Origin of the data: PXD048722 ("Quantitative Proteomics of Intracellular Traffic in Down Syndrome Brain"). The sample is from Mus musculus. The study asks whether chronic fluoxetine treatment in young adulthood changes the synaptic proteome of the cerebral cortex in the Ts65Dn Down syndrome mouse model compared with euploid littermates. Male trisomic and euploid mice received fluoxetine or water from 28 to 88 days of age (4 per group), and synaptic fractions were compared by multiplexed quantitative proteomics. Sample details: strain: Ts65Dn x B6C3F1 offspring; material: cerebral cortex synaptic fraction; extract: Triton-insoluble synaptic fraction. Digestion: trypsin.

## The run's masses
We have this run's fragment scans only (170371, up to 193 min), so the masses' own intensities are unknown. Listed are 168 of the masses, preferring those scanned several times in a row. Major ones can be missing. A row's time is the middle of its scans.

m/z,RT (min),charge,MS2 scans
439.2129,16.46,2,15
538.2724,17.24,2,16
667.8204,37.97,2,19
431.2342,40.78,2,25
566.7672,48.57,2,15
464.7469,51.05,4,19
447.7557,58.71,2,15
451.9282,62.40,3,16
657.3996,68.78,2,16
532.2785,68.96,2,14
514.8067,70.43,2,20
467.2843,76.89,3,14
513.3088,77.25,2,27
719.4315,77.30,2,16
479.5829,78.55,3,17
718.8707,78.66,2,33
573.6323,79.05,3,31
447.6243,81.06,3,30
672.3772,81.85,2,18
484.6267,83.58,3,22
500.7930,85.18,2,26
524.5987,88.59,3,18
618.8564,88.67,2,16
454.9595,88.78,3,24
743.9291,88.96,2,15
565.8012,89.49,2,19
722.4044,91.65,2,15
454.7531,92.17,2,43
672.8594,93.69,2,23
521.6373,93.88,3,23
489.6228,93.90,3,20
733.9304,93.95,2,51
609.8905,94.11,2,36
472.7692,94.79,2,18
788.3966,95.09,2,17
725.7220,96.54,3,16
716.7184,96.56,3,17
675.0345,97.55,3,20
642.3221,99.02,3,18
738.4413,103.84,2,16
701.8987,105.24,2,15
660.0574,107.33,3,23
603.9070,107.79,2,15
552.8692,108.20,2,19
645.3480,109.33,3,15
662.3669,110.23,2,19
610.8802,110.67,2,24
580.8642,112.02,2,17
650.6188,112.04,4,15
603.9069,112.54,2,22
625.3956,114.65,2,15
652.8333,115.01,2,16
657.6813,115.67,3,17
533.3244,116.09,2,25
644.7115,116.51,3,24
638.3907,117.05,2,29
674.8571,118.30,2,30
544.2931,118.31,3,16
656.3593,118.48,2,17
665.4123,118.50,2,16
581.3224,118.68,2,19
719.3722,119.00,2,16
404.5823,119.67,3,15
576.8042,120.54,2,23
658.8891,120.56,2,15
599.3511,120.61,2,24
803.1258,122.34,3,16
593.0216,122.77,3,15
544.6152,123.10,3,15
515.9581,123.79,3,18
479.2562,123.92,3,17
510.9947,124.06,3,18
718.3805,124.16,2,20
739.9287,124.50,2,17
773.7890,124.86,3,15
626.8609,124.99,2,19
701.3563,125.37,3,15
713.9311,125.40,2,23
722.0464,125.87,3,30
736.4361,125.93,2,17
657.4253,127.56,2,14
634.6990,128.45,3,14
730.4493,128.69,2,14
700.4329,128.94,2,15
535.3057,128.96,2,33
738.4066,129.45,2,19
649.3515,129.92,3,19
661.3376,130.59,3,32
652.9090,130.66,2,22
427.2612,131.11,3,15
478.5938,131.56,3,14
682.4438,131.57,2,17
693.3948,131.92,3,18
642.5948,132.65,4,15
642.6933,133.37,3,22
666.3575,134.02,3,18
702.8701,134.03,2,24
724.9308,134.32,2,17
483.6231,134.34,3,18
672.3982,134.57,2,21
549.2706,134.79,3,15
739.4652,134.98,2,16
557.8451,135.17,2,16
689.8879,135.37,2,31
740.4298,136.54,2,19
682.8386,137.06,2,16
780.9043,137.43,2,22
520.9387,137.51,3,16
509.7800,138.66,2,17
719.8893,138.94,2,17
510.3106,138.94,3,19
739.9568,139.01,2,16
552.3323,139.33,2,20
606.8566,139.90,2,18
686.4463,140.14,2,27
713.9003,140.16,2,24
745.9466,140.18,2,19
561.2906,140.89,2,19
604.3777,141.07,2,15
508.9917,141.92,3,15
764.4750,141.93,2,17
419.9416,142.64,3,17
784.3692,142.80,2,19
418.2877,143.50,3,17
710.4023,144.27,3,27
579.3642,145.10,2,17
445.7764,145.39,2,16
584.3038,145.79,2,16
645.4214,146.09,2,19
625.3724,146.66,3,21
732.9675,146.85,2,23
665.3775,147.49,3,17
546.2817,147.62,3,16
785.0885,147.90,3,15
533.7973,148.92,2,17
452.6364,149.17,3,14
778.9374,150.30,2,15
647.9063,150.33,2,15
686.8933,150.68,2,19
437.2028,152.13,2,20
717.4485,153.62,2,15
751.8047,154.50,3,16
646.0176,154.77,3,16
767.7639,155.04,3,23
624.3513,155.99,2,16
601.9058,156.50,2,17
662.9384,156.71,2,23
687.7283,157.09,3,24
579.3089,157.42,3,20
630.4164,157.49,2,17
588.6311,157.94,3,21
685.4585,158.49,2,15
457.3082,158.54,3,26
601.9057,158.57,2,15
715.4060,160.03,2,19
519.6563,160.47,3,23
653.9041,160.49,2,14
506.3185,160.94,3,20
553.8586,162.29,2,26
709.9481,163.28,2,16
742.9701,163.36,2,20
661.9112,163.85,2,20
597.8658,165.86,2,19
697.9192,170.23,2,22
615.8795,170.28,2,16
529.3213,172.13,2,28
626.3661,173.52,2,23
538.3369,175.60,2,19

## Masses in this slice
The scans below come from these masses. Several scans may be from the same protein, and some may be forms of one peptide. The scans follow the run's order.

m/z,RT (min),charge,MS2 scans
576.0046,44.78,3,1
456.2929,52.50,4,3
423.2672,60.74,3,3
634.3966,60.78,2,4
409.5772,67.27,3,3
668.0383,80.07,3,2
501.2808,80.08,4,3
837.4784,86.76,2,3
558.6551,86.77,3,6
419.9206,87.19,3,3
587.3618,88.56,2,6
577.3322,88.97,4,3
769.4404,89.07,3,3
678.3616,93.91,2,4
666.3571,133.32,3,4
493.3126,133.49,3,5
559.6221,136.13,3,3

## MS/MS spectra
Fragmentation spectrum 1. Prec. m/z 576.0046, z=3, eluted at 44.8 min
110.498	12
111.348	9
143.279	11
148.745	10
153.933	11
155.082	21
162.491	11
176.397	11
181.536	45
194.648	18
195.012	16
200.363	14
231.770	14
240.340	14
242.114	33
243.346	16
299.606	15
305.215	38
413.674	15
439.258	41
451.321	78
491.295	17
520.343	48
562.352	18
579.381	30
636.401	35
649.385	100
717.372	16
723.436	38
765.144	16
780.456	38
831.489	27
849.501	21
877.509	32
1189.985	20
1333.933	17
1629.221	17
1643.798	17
Candidate sequences:
1) SK(+304.21)ELSPGSGQK(+304.21), 99%
Assigned peaks:
110.498	12	none
111.348	9	none
143.279	11	none
148.745	10	none
153.933	11	none
155.082	21	internal-PG
162.491	11	none
176.397	11	none
181.536	45	none
194.648	18	none
195.012	16	none
200.363	14	none
231.770	14	none
240.340	14	none
242.114	33	internal-SPG
243.346	16	none
299.606	15	none
305.215	38	tag ion
413.674	15	none
439.258	41	y6^2
451.321	78	y1
491.295	17	none
520.343	48	b2
562.352	18	y2-NH3
579.381	30	y2
636.401	35	y3
649.385	100	b3
717.372	16	none
723.436	38	y4
765.144	16	none
780.456	38	y5
831.489	27	b5-H2O
849.501	21	b5
877.509	32	y6
1189.985	20	none
1333.933	17	none
1629.221	17	none
1643.798	17	none

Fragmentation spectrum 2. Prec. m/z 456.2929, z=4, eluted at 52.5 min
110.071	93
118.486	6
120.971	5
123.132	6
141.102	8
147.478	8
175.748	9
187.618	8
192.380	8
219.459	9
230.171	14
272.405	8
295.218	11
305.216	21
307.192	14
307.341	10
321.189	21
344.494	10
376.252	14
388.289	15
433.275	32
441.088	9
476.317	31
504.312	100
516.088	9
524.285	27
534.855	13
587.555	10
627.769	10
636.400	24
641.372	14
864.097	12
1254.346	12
Candidate sequences:
1) (+304.21)-AGAHLK(+304.21)GGAK(+304.21), 99%
Assigned peaks:
110.071	93	H immonium
118.486	6	none
120.971	5	none
123.132	6	none
141.102	8	none
147.478	8	none
175.748	9	none
187.618	8	none
192.380	8	none
219.459	9	none
230.171	14	none
272.405	8	none
295.218	11	none
305.216	21	tag ion
307.192	14	none
307.341	10	none
321.189	21	b4^2
344.494	10	none
376.252	14	b1
388.289	15	none
433.275	32	b2
441.088	9	none
476.317	31	a3
504.312	100	b3
516.088	9	none
524.285	27	none
534.855	13	y5^2
587.555	10	none
627.769	10	none
636.400	24	y4
641.372	14	b4
864.097	12	none
1254.346	12	none

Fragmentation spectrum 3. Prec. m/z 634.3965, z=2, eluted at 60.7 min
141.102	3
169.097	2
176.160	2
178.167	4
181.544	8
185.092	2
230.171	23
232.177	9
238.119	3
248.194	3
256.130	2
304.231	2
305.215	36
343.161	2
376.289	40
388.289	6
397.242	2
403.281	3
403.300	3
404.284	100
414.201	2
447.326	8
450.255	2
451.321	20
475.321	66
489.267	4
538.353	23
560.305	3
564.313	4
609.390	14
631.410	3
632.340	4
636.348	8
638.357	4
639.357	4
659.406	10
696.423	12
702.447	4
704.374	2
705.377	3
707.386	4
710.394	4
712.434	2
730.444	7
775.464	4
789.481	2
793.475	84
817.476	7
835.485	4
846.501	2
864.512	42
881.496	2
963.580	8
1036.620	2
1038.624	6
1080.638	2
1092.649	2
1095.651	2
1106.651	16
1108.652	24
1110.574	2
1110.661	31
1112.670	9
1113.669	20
Candidate sequences:
1) (+304.21)-VAPSASK(+304.21), 99%
Assigned peaks:
141.102	3	internal-AP-CO
169.097	2	internal-AP
176.160	2	none
178.167	4	none
181.544	8	none
185.092	2	internal-PS
230.171	23	none
232.177	9	none
238.119	3	internal-APS-H2O
248.194	3	none
256.130	2	internal-APS
304.231	2	none
305.215	36	tag ion
343.161	2	internal-PSAS
376.289	40	a1
388.289	6	none
397.242	2	y5^2
403.281	3	none
403.300	3	none
404.284	100	b1
414.201	2	none
447.326	8	a2
450.255	2	none
451.321	20	y1
475.321	66	b2
489.267	4	none
538.353	23	y2
560.305	3	none
564.313	4	none
609.390	14	y3
631.410	3	a4
632.340	4	none
636.348	8	none
638.357	4	none
639.357	4	none
659.406	10	b4
696.423	12	y4
702.447	4	a5
704.374	2	none
705.377	3	none
707.386	4	none
710.394	4	none
712.434	2	b5-H2O
730.444	7	b5
775.464	4	y5-H2O
789.481	2	a6
793.475	84	y5
817.476	7	b6
835.485	4	none
846.501	2	y6-H2O
864.512	42	y6
881.496	2	none
963.580	8	none
1036.620	2	none
1038.624	6	none
1080.638	2	none
1092.649	2	none
1095.651	2	none
1106.651	16	none
1108.652	24	none
1110.574	2	none
1110.661	31	none
1112.670	9	none
1113.669	20	none

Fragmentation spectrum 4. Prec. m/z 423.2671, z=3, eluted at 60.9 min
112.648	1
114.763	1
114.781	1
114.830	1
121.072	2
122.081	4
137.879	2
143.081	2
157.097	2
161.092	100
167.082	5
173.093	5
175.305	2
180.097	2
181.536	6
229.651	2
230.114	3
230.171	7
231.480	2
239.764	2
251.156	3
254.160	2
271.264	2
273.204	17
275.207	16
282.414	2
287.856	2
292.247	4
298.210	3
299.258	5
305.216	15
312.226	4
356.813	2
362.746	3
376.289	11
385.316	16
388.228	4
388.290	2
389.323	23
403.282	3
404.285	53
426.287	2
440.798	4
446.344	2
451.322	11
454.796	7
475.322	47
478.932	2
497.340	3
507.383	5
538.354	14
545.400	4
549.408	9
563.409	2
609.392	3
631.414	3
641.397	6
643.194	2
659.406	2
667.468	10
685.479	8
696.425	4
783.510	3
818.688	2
The same neutral mass as scan 3, at another charge and at about the same time. Recurring here: scan 3's b1, b2, b4, y1, y2, y3 and y4.
Candidate sequences:
1) (+304.21)-VAPSASK(+304.21), 99%
Assigned peaks:
112.648	1	none
114.763	1	none
114.781	1	none
114.830	1	none
121.072	2	none
122.081	4	none
137.879	2	none
143.081	2	none
157.097	2	none
161.092	100	none
167.082	5	none
173.093	5	none
175.305	2	none
180.097	2	none
181.536	6	none
229.651	2	none
230.114	3	none
230.171	7	none
231.480	2	none
239.764	2	none
251.156	3	none
254.160	2	none
271.264	2	none
273.204	17	none
275.207	16	none
282.414	2	none
287.856	2	none
292.247	4	none
298.210	3	none
299.258	5	none
305.216	15	tag ion
312.226	4	none
356.813	2	none
362.746	3	none
376.289	11	a1
385.316	16	none
388.228	4	none
388.290	2	none
389.323	23	none
403.282	3	none
404.285	53	b1
426.287	2	none
440.798	4	none
446.344	2	none
451.322	11	y1
454.796	7	none
475.322	47	b2
478.932	2	none
497.340	3	none
507.383	5	none
538.354	14	y2
545.400	4	none
549.408	9	none
563.409	2	none
609.392	3	y3
631.414	3	a4
641.397	6	b4-H2O
643.194	2	none
659.406	2	b4
667.468	10	none
685.479	8	none
696.425	4	y4
783.510	3	none
818.688	2	none

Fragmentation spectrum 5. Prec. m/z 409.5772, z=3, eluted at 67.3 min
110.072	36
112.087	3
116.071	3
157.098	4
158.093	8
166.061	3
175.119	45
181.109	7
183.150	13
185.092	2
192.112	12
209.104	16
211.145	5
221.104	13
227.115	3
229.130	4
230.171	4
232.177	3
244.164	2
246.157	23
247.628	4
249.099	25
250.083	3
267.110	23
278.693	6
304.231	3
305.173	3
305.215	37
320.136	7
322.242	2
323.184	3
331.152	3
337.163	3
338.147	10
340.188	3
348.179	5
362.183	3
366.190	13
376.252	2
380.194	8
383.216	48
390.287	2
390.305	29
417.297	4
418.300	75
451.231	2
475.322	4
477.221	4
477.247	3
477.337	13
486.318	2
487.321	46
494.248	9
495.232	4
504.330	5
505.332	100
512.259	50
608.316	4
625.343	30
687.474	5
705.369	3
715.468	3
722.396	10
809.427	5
Candidate sequences:
1) (+304.21)-LSPLEHAR, 99%
Assigned peaks:
110.072	36	H immonium
112.087	3	R-NH3 immonium
116.071	3	none
157.098	4	internal-SP-CO
158.093	8	y1-NH3
166.061	3	none
175.119	45	y1
181.109	7	internal-HA-CO
183.150	13	internal-PL-CO
185.092	2	internal-SP
192.112	12	y3^2
209.104	16	internal-HA
211.145	5	internal-PL
221.104	13	none
227.115	3	none
229.130	4	y2-NH3
230.171	4	none
232.177	3	none
244.164	2	none
246.157	23	y2
247.628	4	y4-H2O^2
249.099	25	internal-EH-H2O
250.083	3	none
267.110	23	internal-EH
278.693	6	none
304.231	3	none
305.173	3	none
305.215	37	tag ion
320.136	7	internal-EHA-H2O
322.242	2	none
323.184	3	none
331.152	3	none
337.163	3	none
338.147	10	internal-EHA
340.188	3	internal-PLE
348.179	5	none
362.183	3	internal-LEH-H2O
366.190	13	y3-NH3
376.252	2	none
380.194	8	internal-LEH
383.216	48	y3
390.287	2	none
390.305	29	a1
417.297	4	none
418.300	75	b1
451.231	2	internal-LEHA
475.322	4	none
477.221	4	none
477.247	3	internal-PLEH
477.337	13	a2
486.318	2	none
487.321	46	b2-H2O
494.248	9	y4-H2O
495.232	4	y4-NH3
504.330	5	none
505.332	100	b2
512.259	50	y4
608.316	4	y5-NH3
625.343	30	y5
687.474	5	a4
705.369	3	y6-NH3
715.468	3	b4
722.396	10	y6
809.427	5	y7

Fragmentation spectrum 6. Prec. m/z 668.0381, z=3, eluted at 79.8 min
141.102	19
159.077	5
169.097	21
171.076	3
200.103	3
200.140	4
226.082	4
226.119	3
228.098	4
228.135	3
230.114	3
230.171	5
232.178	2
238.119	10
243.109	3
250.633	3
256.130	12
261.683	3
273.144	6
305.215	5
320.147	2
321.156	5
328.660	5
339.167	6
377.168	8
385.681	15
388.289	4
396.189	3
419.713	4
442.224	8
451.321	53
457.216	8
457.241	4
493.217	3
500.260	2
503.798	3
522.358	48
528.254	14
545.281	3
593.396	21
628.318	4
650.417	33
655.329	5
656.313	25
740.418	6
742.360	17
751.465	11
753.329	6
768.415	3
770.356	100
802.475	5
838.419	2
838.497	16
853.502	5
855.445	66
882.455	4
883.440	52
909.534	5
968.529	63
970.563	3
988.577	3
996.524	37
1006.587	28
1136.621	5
Candidate sequences:
1) DGRGAAQNIIPASTGAAK(+304.21), 99%
Assigned peaks:
141.102	19	internal-PA-CO
159.077	5	internal-AS
169.097	21	internal-PA
171.076	3	none
200.103	3	internal-AQ
200.140	4	internal-NI-CO
226.082	4	none
226.119	3	none
228.098	4	none
228.135	3	internal-NI
230.114	3	internal-TGA
230.171	5	none
232.178	2	none
238.119	10	internal-PAS-H2O
243.109	3	internal-QN
250.633	3	none
256.130	12	internal-PAS
261.683	3	y2^2
273.144	6	none
305.215	5	tag ion
320.147	2	b7-NH3^2
321.156	5	none
328.660	5	b7^2
339.167	6	none
377.168	8	b8-NH3^2
385.681	15	b8^2
388.289	4	none
396.189	3	none
419.713	4	none
442.224	8	b9^2
451.321	53	y1
457.216	8	b5
457.241	4	none
493.217	3	none
500.260	2	a6
503.798	3	y8^2
522.358	48	y2
528.254	14	b6
545.281	3	none
593.396	21	y3
628.318	4	a7
650.417	33	y4
655.329	5	none
656.313	25	b7
740.418	6	none
742.360	17	a8
751.465	11	y5
753.329	6	b8-NH3
768.415	3	none
770.356	100	b8
802.475	5	none
838.419	2	none
838.497	16	y6
853.502	5	none
855.445	66	a9
882.455	4	none
883.440	52	b9
909.534	5	y7
968.529	63	a10
970.563	3	none
988.577	3	y8-H2O
996.524	37	b10
1006.587	28	y8
1136.621	5	none

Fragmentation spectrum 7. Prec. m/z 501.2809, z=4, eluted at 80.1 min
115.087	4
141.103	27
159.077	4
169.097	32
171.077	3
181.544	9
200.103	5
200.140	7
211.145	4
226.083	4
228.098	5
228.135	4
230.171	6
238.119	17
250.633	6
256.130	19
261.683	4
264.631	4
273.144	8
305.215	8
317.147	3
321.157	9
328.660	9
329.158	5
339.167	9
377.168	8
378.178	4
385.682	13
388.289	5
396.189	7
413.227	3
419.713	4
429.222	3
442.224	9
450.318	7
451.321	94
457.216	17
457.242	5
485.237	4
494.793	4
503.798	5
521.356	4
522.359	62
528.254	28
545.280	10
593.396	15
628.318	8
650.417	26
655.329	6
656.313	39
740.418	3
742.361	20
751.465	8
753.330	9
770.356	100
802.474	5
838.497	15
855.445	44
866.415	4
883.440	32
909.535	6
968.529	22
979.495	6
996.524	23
The same neutral mass as scan 6, at another charge and at about the same time. Recurring here: that scan's y2, y2^2, y3, y4, y5, y6, y7 and y8^2.
Candidate sequences:
1) DGRGAAQNIIPASTGAAK(+304.21), 99%
Assigned peaks:
115.087	4	none
141.103	27	internal-PA-CO
159.077	4	internal-AS
169.097	32	internal-PA
171.077	3	none
181.544	9	none
200.103	5	internal-AQ
200.140	7	internal-NI-CO
211.145	4	internal-IP
226.083	4	none
228.098	5	none
228.135	4	internal-NI
230.171	6	none
238.119	17	internal-PAS-H2O
250.633	6	none
256.130	19	internal-PAS
261.683	4	y2^2
264.631	4	b6^2
273.144	8	none
305.215	8	tag ion
317.147	3	internal-ASTG
321.157	9	none
328.660	9	b7^2
329.158	5	b3
339.167	9	none
377.168	8	b8-NH3^2
378.178	4	none
385.682	13	b8^2
388.289	5	none
396.189	7	none
413.227	3	none
419.713	4	none
429.222	3	a5
442.224	9	b9^2
450.318	7	none
451.321	94	y1
457.216	17	b5
457.242	5	none
485.237	4	internal-PASTGA
494.793	4	y8-H2O^2
503.798	5	y8^2
521.356	4	none
522.359	62	y2
528.254	28	b6
545.280	10	none
593.396	15	y3
628.318	8	a7
650.417	26	y4
655.329	6	none
656.313	39	b7
740.418	3	none
742.361	20	a8
751.465	8	y5
753.330	9	b8-NH3
770.356	100	b8
802.474	5	none
838.497	15	y6
855.445	44	a9
866.415	4	b9-NH3
883.440	32	b9
909.535	6	y7
968.529	22	a10
979.495	6	b10-NH3
996.524	23	b10

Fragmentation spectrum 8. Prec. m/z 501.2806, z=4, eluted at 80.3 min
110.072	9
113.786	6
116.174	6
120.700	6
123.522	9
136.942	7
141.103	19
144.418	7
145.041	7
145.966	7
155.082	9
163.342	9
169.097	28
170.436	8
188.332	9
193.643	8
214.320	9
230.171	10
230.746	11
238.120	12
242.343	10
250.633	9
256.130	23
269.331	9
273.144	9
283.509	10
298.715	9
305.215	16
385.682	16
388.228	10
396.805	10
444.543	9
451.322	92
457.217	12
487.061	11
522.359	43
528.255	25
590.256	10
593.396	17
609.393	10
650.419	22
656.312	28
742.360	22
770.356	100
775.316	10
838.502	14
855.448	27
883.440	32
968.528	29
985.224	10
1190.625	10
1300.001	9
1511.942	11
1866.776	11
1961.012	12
The same neutral mass as scan 6, at another charge and at about the same time. The peaks in common include scan 6's b8, b8^2, b9, y1, y2, y3, y4 and y6.
Candidate sequences:
1) DGRGAAQNIIPASTGAAK(+304.21), 99%
Assigned peaks:
110.072	9	none
113.786	6	none
116.174	6	none
120.700	6	none
123.522	9	none
136.942	7	none
141.103	19	internal-PA-CO
144.418	7	none
145.041	7	none
145.966	7	none
155.082	9	none
163.342	9	none
169.097	28	internal-PA
170.436	8	none
188.332	9	none
193.643	8	none
214.320	9	none
230.171	10	none
230.746	11	none
238.120	12	internal-PAS-H2O
242.343	10	none
250.633	9	none
256.130	23	internal-PAS
269.331	9	none
273.144	9	none
283.509	10	none
298.715	9	none
305.215	16	tag ion
385.682	16	b8^2
388.228	10	none
396.805	10	none
444.543	9	none
451.322	92	y1
457.217	12	b5
487.061	11	none
522.359	43	y2
528.255	25	b6
590.256	10	none
593.396	17	y3
609.393	10	none
650.419	22	y4
656.312	28	b7
742.360	22	a8
770.356	100	b8
775.316	10	none
838.502	14	y6
855.448	27	a9
883.440	32	b9
968.528	29	none
985.224	10	none
1190.625	10	none
1300.001	9	none
1511.942	11	none
1866.776	11	none
1961.012	12	none

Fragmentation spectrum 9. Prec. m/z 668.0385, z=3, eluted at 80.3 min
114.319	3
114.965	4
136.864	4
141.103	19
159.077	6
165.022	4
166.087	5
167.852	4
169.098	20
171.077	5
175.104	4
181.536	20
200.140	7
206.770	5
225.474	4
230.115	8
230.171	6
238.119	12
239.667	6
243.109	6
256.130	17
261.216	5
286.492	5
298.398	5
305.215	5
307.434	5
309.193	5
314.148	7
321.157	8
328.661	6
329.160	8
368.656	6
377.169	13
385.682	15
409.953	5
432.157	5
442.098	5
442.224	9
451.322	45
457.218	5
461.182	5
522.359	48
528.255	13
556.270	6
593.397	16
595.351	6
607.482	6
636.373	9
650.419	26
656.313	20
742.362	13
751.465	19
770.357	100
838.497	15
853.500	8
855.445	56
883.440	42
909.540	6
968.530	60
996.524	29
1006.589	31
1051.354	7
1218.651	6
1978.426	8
The same neutral mass as scan 8, at another charge and at about the same time. The peaks in common include that scan's b8, b8^2, b9, y1, y2, y3, y4 and y6.
Candidate sequences:
1) DGRGAAQNIIPASTGAAK(+304.21), 99%
Assigned peaks:
114.319	3	none
114.965	4	none
136.864	4	none
141.103	19	internal-PA-CO
159.077	6	internal-AS
165.022	4	none
166.087	5	none
167.852	4	none
169.098	20	internal-PA
171.077	5	none
175.104	4	none
181.536	20	none
200.140	7	none
206.770	5	none
225.474	4	none
230.115	8	internal-TGA
230.171	6	none
238.119	12	internal-PAS-H2O
239.667	6	none
243.109	6	internal-QN
256.130	17	internal-PAS
261.216	5	none
286.492	5	none
298.398	5	none
305.215	5	tag ion
307.434	5	none
309.193	5	none
314.148	7	internal-AQN
321.157	8	none
328.661	6	b7^2
329.160	8	b3
368.656	6	none
377.169	13	b8-NH3^2
385.682	15	b8^2
409.953	5	none
432.157	5	none
442.098	5	none
442.224	9	b9^2
451.322	45	y1
457.218	5	b5
461.182	5	none
522.359	48	y2
528.255	13	b6
556.270	6	none
593.397	16	y3
595.351	6	none
607.482	6	none
636.373	9	none
650.419	26	y4
656.313	20	b7
742.362	13	a8
751.465	19	y5
770.357	100	b8
838.497	15	y6
853.500	8	none
855.445	56	a9
883.440	42	b9
909.540	6	y7
968.530	60	a10
996.524	29	b10
1006.589	31	y8
1051.354	7	none
1218.651	6	none
1978.426	8	none

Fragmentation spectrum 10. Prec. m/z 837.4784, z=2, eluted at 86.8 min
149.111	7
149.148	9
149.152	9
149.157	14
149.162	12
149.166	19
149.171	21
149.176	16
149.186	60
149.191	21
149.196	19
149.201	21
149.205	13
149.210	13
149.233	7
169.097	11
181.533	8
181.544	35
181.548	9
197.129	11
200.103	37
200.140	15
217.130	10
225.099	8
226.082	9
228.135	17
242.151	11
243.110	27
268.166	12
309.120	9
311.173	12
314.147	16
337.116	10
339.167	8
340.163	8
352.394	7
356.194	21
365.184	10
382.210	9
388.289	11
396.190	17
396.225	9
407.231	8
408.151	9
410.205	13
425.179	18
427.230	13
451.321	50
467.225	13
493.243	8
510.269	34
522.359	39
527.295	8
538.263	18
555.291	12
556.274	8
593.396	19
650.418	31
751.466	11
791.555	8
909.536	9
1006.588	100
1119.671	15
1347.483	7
Relative to scan 6, the neutral mass is about 328.15 Da lighter. Shared peaks include that scan's y1, y2, y3, y4, y5, y7 and y8. Shifted by that mass: that scan's b6 to 200.103 (b3 here), b9 to 555.291 (b6 here).
Candidate sequences:
1) GAAQNIIPASTGAAK(+304.21), 99%
Assigned peaks:
149.111	7	none
149.148	9	none
149.152	9	none
149.157	14	none
149.162	12	none
149.166	19	none
149.171	21	none
149.176	16	none
149.186	60	none
149.191	21	none
149.196	19	none
149.201	21	none
149.205	13	none
149.210	13	none
149.233	7	none
169.097	11	none
181.533	8	none
181.544	35	none
181.548	9	none
197.129	11	none
200.103	37	b3
200.140	15	none
217.130	10	none
225.099	8	none
226.082	9	none
228.135	17	none
242.151	11	none
243.110	27	none
268.166	12	none
309.120	9	none
311.173	12	none
314.147	16	internal-AQN
337.116	10	none
339.167	8	none
340.163	8	none
352.394	7	none
356.194	21	internal-QNI
365.184	10	none
382.210	9	none
388.289	11	none
396.190	17	none
396.225	9	none
407.231	8	none
408.151	9	none
410.205	13	none
425.179	18	b5-NH3
427.230	13	internal-AQNI
451.321	50	y1
467.225	13	none
493.243	8	none
510.269	34	none
522.359	39	y2
527.295	8	a6
538.263	18	b6-NH3
555.291	12	b6
556.274	8	none
593.396	19	y3
650.418	31	y4
751.466	11	y5
791.555	8	none
909.536	9	y7
1006.588	100	y8
1119.671	15	y9
1347.483	7	none

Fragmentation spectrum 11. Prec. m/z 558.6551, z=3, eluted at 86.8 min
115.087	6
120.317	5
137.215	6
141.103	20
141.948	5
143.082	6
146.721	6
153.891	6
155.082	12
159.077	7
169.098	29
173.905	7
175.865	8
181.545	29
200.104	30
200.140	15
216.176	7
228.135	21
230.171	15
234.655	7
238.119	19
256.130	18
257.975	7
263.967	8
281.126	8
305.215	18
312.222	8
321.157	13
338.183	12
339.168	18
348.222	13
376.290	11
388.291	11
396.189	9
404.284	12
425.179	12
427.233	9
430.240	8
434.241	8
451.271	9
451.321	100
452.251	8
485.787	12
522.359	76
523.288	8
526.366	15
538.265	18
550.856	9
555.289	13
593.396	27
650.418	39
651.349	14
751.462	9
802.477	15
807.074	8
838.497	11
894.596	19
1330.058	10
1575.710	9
Same neutral mass as scan 10, at another charge and at about the same time. Recurring here: scan 10's b3, b6, y1, y2, y3, y4 and y5.
Candidate sequences:
1) GAAQNIIPASTGAAK(+304.21), 99%
Assigned peaks:
115.087	6	none
120.317	5	none
137.215	6	none
141.103	20	none
141.948	5	none
143.082	6	none
146.721	6	none
153.891	6	none
155.082	12	none
159.077	7	none
169.098	29	none
173.905	7	none
175.865	8	none
181.545	29	none
200.104	30	b3
200.140	15	none
216.176	7	none
228.135	21	none
230.171	15	none
234.655	7	none
238.119	19	internal-PAS-H2O
256.130	18	internal-PAS
257.975	7	none
263.967	8	none
281.126	8	none
305.215	18	tag ion
312.222	8	none
321.157	13	none
338.183	12	none
339.168	18	none
348.222	13	none
376.290	11	none
388.291	11	none
396.189	9	none
404.284	12	none
425.179	12	b5-NH3
427.233	9	internal-AQNI
430.240	8	none
434.241	8	none
451.271	9	none
451.321	100	y1
452.251	8	none
485.787	12	none
522.359	76	y2
523.288	8	none
526.366	15	none
538.265	18	b6-NH3
550.856	9	none
555.289	13	b6
593.396	27	y3
650.418	39	y4
651.349	14	b7-NH3
751.462	9	y5
802.477	15	none
807.074	8	none
838.497	11	y6
894.596	19	none
1330.058	10	none
1575.710	9	none

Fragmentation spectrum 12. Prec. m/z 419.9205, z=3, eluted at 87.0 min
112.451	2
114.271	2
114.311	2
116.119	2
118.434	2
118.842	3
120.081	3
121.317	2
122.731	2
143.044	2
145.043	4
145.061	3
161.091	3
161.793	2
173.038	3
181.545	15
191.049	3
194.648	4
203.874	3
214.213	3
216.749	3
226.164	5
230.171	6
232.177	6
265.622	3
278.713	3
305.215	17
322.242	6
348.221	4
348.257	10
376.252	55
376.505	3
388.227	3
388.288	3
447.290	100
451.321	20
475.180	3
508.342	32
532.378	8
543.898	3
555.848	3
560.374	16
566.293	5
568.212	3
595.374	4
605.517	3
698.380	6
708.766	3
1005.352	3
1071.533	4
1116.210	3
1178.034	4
Candidate sequences:
1) (+304.21)-AAICSGK(+304.21), 99%
Assigned peaks:
112.451	2	none
114.271	2	none
114.311	2	none
116.119	2	none
118.434	2	none
118.842	3	none
120.081	3	none
121.317	2	none
122.731	2	none
143.044	2	none
145.043	4	none
145.061	3	internal-SG
161.091	3	none
161.793	2	none
173.038	3	internal-CS-H2O
181.545	15	none
191.049	3	internal-CS
194.648	4	none
203.874	3	none
214.213	3	none
216.749	3	none
226.164	5	y1^2
230.171	6	none
232.177	6	none
265.622	3	none
278.713	3	none
305.215	17	tag ion
322.242	6	none
348.221	4	none
348.257	10	a1
376.252	55	b1
376.505	3	none
388.227	3	none
388.288	3	none
447.290	100	b2
451.321	20	y1
475.180	3	none
508.342	32	y2
532.378	8	a3
543.898	3	none
555.848	3	none
560.374	16	b3
566.293	5	none
568.212	3	none
595.374	4	y3
605.517	3	none
698.380	6	y4
708.766	3	none
1005.352	3	none
1071.533	4	none
1116.210	3	none
1178.034	4	none

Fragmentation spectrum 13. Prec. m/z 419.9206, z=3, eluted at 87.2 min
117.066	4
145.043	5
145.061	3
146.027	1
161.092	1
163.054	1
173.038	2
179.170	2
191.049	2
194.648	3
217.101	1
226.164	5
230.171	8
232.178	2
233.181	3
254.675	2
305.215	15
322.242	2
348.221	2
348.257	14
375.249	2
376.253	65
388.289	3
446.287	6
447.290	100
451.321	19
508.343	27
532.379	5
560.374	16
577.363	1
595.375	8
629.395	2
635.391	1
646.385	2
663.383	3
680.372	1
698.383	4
Same precursor as scan 12 and at about the same time. Recurring here: that scan's b1, b2, b3, y1, y1^2, y2, y3 and y4.
Candidate sequences:
1) (+304.21)-AAICSGK(+304.21), 99%
Assigned peaks:
117.066	4	internal-SG-CO
145.043	5	none
145.061	3	internal-SG
146.027	1	none
161.092	1	none
163.054	1	internal-CS-CO
173.038	2	internal-CS-H2O
179.170	2	none
191.049	2	internal-CS
194.648	3	none
217.101	1	internal-IC
226.164	5	y1^2
230.171	8	none
232.178	2	none
233.181	3	none
254.675	2	y2^2
305.215	15	tag ion
322.242	2	none
348.221	2	none
348.257	14	a1
375.249	2	none
376.253	65	b1
388.289	3	none
446.287	6	none
447.290	100	b2
451.321	19	y1
508.343	27	y2
532.379	5	a3
560.374	16	b3
577.363	1	y3-H2O
595.375	8	y3
629.395	2	none
635.391	1	a4
646.385	2	none
663.383	3	b4
680.372	1	y4-H2O
698.383	4	y4

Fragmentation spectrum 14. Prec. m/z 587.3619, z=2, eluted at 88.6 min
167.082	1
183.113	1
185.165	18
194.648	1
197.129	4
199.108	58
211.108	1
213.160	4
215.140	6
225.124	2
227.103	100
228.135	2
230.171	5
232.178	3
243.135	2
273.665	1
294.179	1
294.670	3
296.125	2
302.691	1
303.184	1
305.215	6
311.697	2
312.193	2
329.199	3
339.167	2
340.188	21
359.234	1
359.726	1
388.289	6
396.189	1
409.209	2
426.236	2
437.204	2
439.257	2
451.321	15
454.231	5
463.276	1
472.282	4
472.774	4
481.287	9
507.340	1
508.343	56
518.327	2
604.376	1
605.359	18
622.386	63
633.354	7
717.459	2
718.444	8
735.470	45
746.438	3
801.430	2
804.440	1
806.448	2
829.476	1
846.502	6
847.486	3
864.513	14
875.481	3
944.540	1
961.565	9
Candidate sequences:
1) VIPELNGK(+304.21), 99%
Assigned peaks:
167.082	1	none
183.113	1	none
185.165	18	a2
194.648	1	none
197.129	4	none
199.108	58	internal-PE-CO
211.108	1	none
213.160	4	b2
215.140	6	internal-EL-CO
225.124	2	internal-EL-H2O
227.103	100	internal-PE
228.135	2	internal-LN
230.171	5	none
232.178	3	none
243.135	2	internal-EL
273.665	1	none
294.179	1	none
294.670	3	none
296.125	2	none
302.691	1	none
303.184	1	none
305.215	6	tag ion
311.697	2	none
312.193	2	none
329.199	3	none
339.167	2	none
340.188	21	internal-IPE
359.234	1	none
359.726	1	y4-NH3^2
388.289	6	none
396.189	1	none
409.209	2	none
426.236	2	none
437.204	2	none
439.257	2	b4
451.321	15	y1
454.231	5	internal-PELN
463.276	1	none
472.282	4	y6-H2O^2
472.774	4	y6-NH3^2
481.287	9	y6^2
507.340	1	none
508.343	56	y2
518.327	2	none
604.376	1	y3-H2O
605.359	18	y3-NH3
622.386	63	y3
633.354	7	none
717.459	2	y4-H2O
718.444	8	y4-NH3
735.470	45	y4
746.438	3	none
801.430	2	none
804.440	1	none
806.448	2	none
829.476	1	none
846.502	6	y5-H2O
847.486	3	y5-NH3
864.513	14	y5
875.481	3	none
944.540	1	y6-NH3
961.565	9	y6

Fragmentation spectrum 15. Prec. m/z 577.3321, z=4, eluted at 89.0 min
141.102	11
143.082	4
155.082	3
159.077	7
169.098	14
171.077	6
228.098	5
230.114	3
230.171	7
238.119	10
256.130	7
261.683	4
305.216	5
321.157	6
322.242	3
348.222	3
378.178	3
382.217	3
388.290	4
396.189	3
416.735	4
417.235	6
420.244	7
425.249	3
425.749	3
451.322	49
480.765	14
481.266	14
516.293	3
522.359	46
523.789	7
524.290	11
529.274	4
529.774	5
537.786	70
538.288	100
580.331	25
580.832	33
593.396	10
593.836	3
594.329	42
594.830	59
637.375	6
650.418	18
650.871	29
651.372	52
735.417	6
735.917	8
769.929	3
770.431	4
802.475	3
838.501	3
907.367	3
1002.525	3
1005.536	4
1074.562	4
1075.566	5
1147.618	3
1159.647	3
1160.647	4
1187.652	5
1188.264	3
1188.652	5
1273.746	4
Against scan 7, this peptide measures about 304.20 Da heavier. Shared peaks include that scan's y1, y2, y2^2, y3, y4 and y6. Moved by the same mass, divided by the ion's charge: scan 7's b6^2 to 416.735, b7^2 to 480.765, b8 to 1074.562, b8^2 to 537.786, b9 to 1187.652.
Candidate sequences:
1) (+304.21)-DGRGAAQNIIPASTGAAK(+304.21), 99%
Assigned peaks:
141.102	11	none
143.082	4	none
155.082	3	none
159.077	7	none
169.098	14	none
171.077	6	none
228.098	5	none
230.114	3	internal-TGA
230.171	7	none
238.119	10	internal-PAS-H2O
256.130	7	internal-PAS
261.683	4	y2^2
305.216	5	tag ion
321.157	6	none
322.242	3	none
348.222	3	none
378.178	3	none
382.217	3	none
388.290	4	none
396.189	3	none
416.735	4	b6^2
417.235	6	none
420.244	7	b1
425.249	3	none
425.749	3	none
451.322	49	y1
480.765	14	b7^2
481.266	14	b7^2 isotope
516.293	3	none
522.359	46	y2
523.789	7	none
524.290	11	none
529.274	4	b8-NH3^2
529.774	5	none
537.786	70	b8^2
538.288	100	none
580.331	25	none
580.832	33	none
593.396	10	y3
593.836	3	none
594.329	42	b9^2
594.830	59	b9^2 isotope
637.375	6	none
650.418	18	y4
650.871	29	b10^2
651.372	52	none
735.417	6	none
735.917	8	none
769.929	3	none
770.431	4	none
802.475	3	none
838.501	3	y6
907.367	3	none
1002.525	3	none
1005.536	4	none
1074.562	4	b8
1075.566	5	b8 isotope
1147.618	3	none
1159.647	3	a9
1160.647	4	a9 isotope
1187.652	5	b9
1188.264	3	none
1188.652	5	b9 isotope
1273.746	4	none

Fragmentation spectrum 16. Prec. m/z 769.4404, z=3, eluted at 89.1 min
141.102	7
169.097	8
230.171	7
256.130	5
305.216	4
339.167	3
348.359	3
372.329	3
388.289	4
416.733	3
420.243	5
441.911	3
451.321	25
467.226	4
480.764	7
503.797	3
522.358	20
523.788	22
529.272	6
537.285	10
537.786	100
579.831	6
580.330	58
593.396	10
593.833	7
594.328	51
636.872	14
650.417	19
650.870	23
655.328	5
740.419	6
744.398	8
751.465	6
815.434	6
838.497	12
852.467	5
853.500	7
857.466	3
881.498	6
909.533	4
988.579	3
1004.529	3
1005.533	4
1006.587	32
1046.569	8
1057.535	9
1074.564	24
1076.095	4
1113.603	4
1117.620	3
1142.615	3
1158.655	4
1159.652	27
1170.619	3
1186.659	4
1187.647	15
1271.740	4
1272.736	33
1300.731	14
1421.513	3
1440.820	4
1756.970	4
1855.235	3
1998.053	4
Same neutral mass as scan 15, in a different charge state and at about the same time. Shared peaks include scan 15's b9, b9^2, b10^2, y1, y2, y3, y4 and y6.
Candidate sequences:
1) (+304.21)-DGRGAAQNIIPASTGAAK(+304.21), 99%
Assigned peaks:
141.102	7	internal-PA-CO
169.097	8	internal-PA
230.171	7	none
256.130	5	internal-PAS
305.216	4	tag ion
339.167	3	none
348.359	3	none
372.329	3	none
388.289	4	none
416.733	3	b6^2
420.243	5	b1
441.911	3	none
451.321	25	y1
467.226	4	none
480.764	7	b7^2
503.797	3	y8^2
522.358	20	y2
523.788	22	none
529.272	6	b8-NH3^2
537.285	10	none
537.786	100	b8^2
579.831	6	none
580.330	58	none
593.396	10	y3
593.833	7	none
594.328	51	b9^2
636.872	14	none
650.417	19	y4
650.870	23	b10^2
655.328	5	none
740.419	6	none
744.398	8	b5-NH3
751.465	6	y5
815.434	6	b6-NH3
838.497	12	y6
852.467	5	none
853.500	7	none
857.466	3	b15^2
881.498	6	none
909.533	4	y7
988.579	3	y8-H2O
1004.529	3	none
1005.533	4	none
1006.587	32	y8
1046.569	8	a8
1057.535	9	b8-NH3
1074.564	24	b8
1076.095	4	none
1113.603	4	none
1117.620	3	none
1142.615	3	none
1158.655	4	none
1159.652	27	a9
1170.619	3	b9-NH3
1186.659	4	none
1187.647	15	b9
1271.740	4	none
1272.736	33	a10
1300.731	14	b10
1421.513	3	none
1440.820	4	none
1756.970	4	none
1855.235	3	none
1998.053	4	none

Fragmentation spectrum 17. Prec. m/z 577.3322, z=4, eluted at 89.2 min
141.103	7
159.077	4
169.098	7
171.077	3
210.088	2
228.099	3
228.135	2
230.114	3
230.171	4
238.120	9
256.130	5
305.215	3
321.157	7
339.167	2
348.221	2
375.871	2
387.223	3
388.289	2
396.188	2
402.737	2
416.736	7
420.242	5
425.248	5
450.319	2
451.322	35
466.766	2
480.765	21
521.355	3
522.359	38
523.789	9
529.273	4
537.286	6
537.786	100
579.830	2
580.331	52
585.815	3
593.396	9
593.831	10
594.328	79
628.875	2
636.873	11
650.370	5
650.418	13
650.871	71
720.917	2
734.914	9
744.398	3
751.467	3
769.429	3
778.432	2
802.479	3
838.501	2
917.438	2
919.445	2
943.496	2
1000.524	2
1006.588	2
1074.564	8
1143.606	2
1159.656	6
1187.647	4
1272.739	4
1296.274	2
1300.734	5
The same neutral mass as scan 16, in a different charge state and at about the same time. Shared peaks include scan 16's b10^2, y1, y2, y3, y4, y5, y6 and y8.
Candidate sequences:
1) (+304.21)-DGRGAAQNIIPASTGAAK(+304.21), 99%
Assigned peaks:
141.103	7	internal-PA-CO
159.077	4	internal-AS
169.098	7	internal-PA
171.077	3	none
210.088	2	none
228.099	3	none
228.135	2	internal-NI
230.114	3	internal-TGA
230.171	4	none
238.120	9	internal-PAS-H2O
256.130	5	internal-PAS
305.215	3	tag ion
321.157	7	none
339.167	2	none
348.221	2	none
375.871	2	none
387.223	3	none
388.289	2	none
396.188	2	none
402.737	2	none
416.736	7	b6^2
420.242	5	b1
425.248	5	none
450.319	2	none
451.322	35	y1
466.766	2	none
480.765	21	b7^2
521.355	3	none
522.359	38	y2
523.789	9	none
529.273	4	b8-NH3^2
537.286	6	none
537.786	100	b8^2
579.830	2	none
580.331	52	none
585.815	3	b9-NH3^2
593.396	9	y3
593.831	10	none
594.328	79	b9^2
628.875	2	none
636.873	11	none
650.370	5	none
650.418	13	y4
650.871	71	b10^2
720.917	2	none
734.914	9	b12^2
744.398	3	b5-NH3
751.467	3	y5
769.429	3	b13-H2O^2
778.432	2	b13^2
802.479	3	none
838.501	2	y6
917.438	2	none
919.445	2	none
943.496	2	b7-NH3
1000.524	2	none
1006.588	2	y8
1074.564	8	b8
1143.606	2	none
1159.656	6	a9
1187.647	4	b9
1272.739	4	a10
1296.274	2	none
1300.734	5	b10

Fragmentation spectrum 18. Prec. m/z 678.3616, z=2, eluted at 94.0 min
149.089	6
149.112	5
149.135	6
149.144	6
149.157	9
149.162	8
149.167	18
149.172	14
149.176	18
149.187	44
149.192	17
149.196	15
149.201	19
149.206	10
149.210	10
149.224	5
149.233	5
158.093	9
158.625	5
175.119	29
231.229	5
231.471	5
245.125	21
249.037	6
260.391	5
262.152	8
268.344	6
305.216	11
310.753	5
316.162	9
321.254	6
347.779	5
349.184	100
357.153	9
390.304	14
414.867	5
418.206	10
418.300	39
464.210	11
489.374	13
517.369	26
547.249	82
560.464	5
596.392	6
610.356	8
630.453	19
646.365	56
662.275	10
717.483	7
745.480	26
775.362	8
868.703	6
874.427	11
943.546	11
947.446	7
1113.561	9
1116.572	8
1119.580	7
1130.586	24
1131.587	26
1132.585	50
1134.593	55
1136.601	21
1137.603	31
Candidate sequences:
1) (+304.21)-LVLDM(+15.99)DSSR, 99%
Assigned peaks:
149.089	6	none
149.112	5	none
149.135	6	none
149.144	6	none
149.157	9	none
149.162	8	none
149.167	18	none
149.172	14	none
149.176	18	none
149.187	44	none
149.192	17	none
149.196	15	none
149.201	19	none
149.206	10	none
149.210	10	none
149.224	5	none
149.233	5	none
158.093	9	y1-NH3
158.625	5	none
175.119	29	y1
231.229	5	none
231.471	5	none
245.125	21	y2-NH3
249.037	6	none
260.391	5	none
262.152	8	y2
268.344	6	none
305.216	11	tag ion
310.753	5	none
316.162	9	none
321.254	6	none
347.779	5	none
349.184	100	y3
357.153	9	none
390.304	14	a1
414.867	5	none
418.206	10	none
418.300	39	b1
464.210	11	y4
489.374	13	a2
517.369	26	b2
547.249	82	y5-CH4SO
560.464	5	none
596.392	6	none
610.356	8	none
630.453	19	b3
646.365	56	precursor-CH4SO^2
662.275	10	y6-CH4SO
717.483	7	a4
745.480	26	b4
775.362	8	y7-CH4SO
868.703	6	none
874.427	11	y8-CH4SO
943.546	11	b6-CH4SO
947.446	7	none
1113.561	9	none
1116.572	8	none
1119.580	7	none
1130.586	24	none
1131.587	26	none
1132.585	50	none
1134.593	55	none
1136.601	21	none
1137.603	31	none

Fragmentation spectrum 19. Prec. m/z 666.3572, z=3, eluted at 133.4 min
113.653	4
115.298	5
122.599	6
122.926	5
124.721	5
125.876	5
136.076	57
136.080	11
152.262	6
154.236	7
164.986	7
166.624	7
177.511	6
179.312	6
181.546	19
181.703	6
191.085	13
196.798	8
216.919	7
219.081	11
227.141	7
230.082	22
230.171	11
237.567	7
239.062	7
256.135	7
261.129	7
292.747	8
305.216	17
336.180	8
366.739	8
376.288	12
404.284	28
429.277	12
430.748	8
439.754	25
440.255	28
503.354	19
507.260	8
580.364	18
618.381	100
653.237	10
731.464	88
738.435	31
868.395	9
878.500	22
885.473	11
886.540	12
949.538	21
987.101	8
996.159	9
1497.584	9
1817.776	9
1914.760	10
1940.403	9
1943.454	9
Candidate sequences:
1) (+304.21)-VVDLM(+15.99)AYM(+15.99)ASK(+304.21)E, 99%
Assigned peaks:
113.653	4	none
115.298	5	none
122.599	6	none
122.926	5	none
124.721	5	none
125.876	5	none
136.076	57	Y immonium
136.080	11	none
152.262	6	none
154.236	7	none
164.986	7	none
166.624	7	none
177.511	6	none
179.312	6	none
181.546	19	none
181.703	6	none
191.085	13	internal-M(+15.99)A-CO
196.798	8	none
216.919	7	none
219.081	11	internal-M(+15.99)A
227.141	7	none
230.082	22	none
230.171	11	none
237.567	7	none
239.062	7	none
256.135	7	none
261.129	7	internal-LM(+15.99)
292.747	8	none
305.216	17	tag ion
336.180	8	none
366.739	8	none
376.288	12	a1
404.284	28	b1
429.277	12	none
430.748	8	none
439.754	25	none
440.255	28	none
503.354	19	b2
507.260	8	none
580.364	18	y2
618.381	100	b3
653.237	10	none
731.464	88	b4
738.435	31	y4
868.395	9	none
878.500	22	b5
885.473	11	y5
886.540	12	none
949.538	21	b6
987.101	8	none
996.159	9	none
1497.584	9	none
1817.776	9	none
1914.760	10	none
1940.403	9	none
1943.454	9	none

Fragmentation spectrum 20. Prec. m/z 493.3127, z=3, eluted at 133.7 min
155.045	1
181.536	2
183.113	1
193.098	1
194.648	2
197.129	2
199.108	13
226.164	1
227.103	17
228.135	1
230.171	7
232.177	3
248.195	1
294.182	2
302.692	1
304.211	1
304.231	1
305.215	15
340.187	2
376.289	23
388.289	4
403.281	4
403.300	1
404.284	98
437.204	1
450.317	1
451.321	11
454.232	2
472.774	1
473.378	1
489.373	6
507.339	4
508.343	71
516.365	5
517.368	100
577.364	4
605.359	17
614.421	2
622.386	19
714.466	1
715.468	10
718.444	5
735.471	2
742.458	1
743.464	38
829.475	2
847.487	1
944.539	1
Relative to scan 14, the neutral mass is about 304.21 Da heavier. Shared peaks include scan 14's y1, y2, y3 and y4. Shifted by that mass: that scan's b2 to 517.368, b4 to 743.464.
Candidate sequences:
1) (+304.21)-VIPELNGK(+304.21), 99%
Assigned peaks:
155.045	1	none
181.536	2	none
183.113	1	none
193.098	1	none
194.648	2	none
197.129	2	none
199.108	13	internal-PE-CO
226.164	1	y1^2
227.103	17	internal-PE
228.135	1	internal-LN
230.171	7	none
232.177	3	none
248.195	1	none
294.182	2	none
302.692	1	none
304.211	1	none
304.231	1	none
305.215	15	tag ion
340.187	2	internal-IPE
376.289	23	a1
388.289	4	none
403.281	4	none
403.300	1	none
404.284	98	b1
437.204	1	none
450.317	1	none
451.321	11	y1
454.232	2	internal-PELN
472.774	1	y6-NH3^2
473.378	1	none
489.373	6	a2
507.339	4	none
508.343	71	y2
516.365	5	none
517.368	100	b2
577.364	4	none
605.359	17	y3-NH3
614.421	2	b3
622.386	19	y3
714.466	1	none
715.468	10	a4
718.444	5	y4-NH3
735.471	2	y4
742.458	1	none
743.464	38	b4
829.475	2	none
847.487	1	y5-NH3
944.539	1	y6-NH3

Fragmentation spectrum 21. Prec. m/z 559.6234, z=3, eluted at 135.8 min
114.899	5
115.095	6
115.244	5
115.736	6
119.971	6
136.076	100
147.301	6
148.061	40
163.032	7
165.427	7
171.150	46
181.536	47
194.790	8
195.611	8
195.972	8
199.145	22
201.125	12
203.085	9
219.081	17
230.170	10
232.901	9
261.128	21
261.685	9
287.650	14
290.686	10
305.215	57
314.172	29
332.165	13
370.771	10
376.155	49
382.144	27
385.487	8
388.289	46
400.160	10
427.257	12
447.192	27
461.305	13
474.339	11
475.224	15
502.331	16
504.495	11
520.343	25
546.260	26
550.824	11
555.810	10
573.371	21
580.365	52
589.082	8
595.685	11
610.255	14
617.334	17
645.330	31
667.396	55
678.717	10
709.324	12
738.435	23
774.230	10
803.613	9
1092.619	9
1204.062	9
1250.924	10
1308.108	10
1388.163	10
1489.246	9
Candidate sequences:
1) VVDLM(+15.99)AYMASK(+304.21)E, 95%
Assigned peaks:
114.899	5	none
115.095	6	none
115.244	5	none
115.736	6	none
119.971	6	none
136.076	100	Y immonium
147.301	6	none
148.061	40	y1
163.032	7	none
165.427	7	none
171.150	46	a2
181.536	47	none
194.790	8	none
195.611	8	none
195.972	8	none
199.145	22	b2
201.125	12	none
203.085	9	none
219.081	17	none
230.170	10	none
232.901	9	none
261.128	21	none
261.685	9	none
287.650	14	none
290.686	10	y2^2
305.215	57	tag ion
314.172	29	b3
332.165	13	internal-LM(+15.99)A
370.771	10	none
376.155	49	internal-DLM(+15.99)
382.144	27	internal-M(+15.99)AY
385.487	8	none
388.289	46	none
400.160	10	none
427.257	12	b4
447.192	27	internal-DLM(+15.99)A
461.305	13	none
474.339	11	none
475.224	15	internal-VDLM(+15.99)
502.331	16	none
504.495	11	none
520.343	25	none
546.260	26	none
550.824	11	none
555.810	10	none
573.371	21	none
580.365	52	y2
589.082	8	none
595.685	11	none
610.255	14	none
617.334	17	a6
645.330	31	b6
667.396	55	y3
678.717	10	none
709.324	12	none
738.435	23	y4
774.230	10	none
803.613	9	none
1092.619	9	none
1204.062	9	none
1250.924	10	none
1308.108	10	none
1388.163	10	none
1489.246	9	none

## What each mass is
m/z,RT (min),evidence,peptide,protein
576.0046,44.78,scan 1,SK(+304.21)ELSPGSGQK(+304.21),Arhgap44
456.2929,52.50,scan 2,(+304.21)-AGAHLK(+304.21)GGAK(+304.21),Gapdh
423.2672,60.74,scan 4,(+304.21)-VAPSASK(+304.21),Arhgap44
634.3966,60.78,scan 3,(+304.21)-VAPSASK(+304.21),Arhgap44
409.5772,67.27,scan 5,(+304.21)-LSPLEHAR,Arhgap44
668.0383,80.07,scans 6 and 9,DGRGAAQNIIPASTGAAK(+304.21),Gapdh
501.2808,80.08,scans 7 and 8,DGRGAAQNIIPASTGAAK(+304.21),Gapdh
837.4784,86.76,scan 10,GAAQNIIPASTGAAK(+304.21),Gapdh
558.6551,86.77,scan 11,GAAQNIIPASTGAAK(+304.21),Gapdh
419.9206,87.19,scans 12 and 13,(+304.21)-AAICSGK(+304.21),Gapdh
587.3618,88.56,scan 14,VIPELNGK(+304.21),Gapdh
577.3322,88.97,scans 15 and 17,(+304.21)-DGRGAAQNIIPASTGAAK(+304.21),Gapdh
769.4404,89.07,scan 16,(+304.21)-DGRGAAQNIIPASTGAAK(+304.21),Gapdh
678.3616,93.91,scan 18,(+304.21)-LVLDM(+15.99)DSSR,Arhgap44
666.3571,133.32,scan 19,(+304.21)-VVDLM(+15.99)AYM(+15.99)ASK(+304.21)E,Gapdh
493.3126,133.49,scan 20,(+304.21)-VIPELNGK(+304.21),Gapdh
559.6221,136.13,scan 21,VVDLM(+15.99)AYMASK(+304.21)E,Gapdh

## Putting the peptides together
- Scans 1, 3, 4, 5 and 18: 4 peptides of Rho GTPase-activating protein 44 (Arhgap44, Q5SSM3). These scans cover residues 145-153, 292-298, 594-604 and 788-795 of its 814 residues.
- Scans 2, 6, 7, 8, 9, 10, 11, 12, 13, 14, 15, 16, 17, 19, 20 and 21: 6 peptides of Glyceraldehyde-3-phosphate dehydrogenase (Gapdh, P16858). These scans cover residues 19-25, 106-115, 196-213, 218-225 and 322-333 of its 333 residues.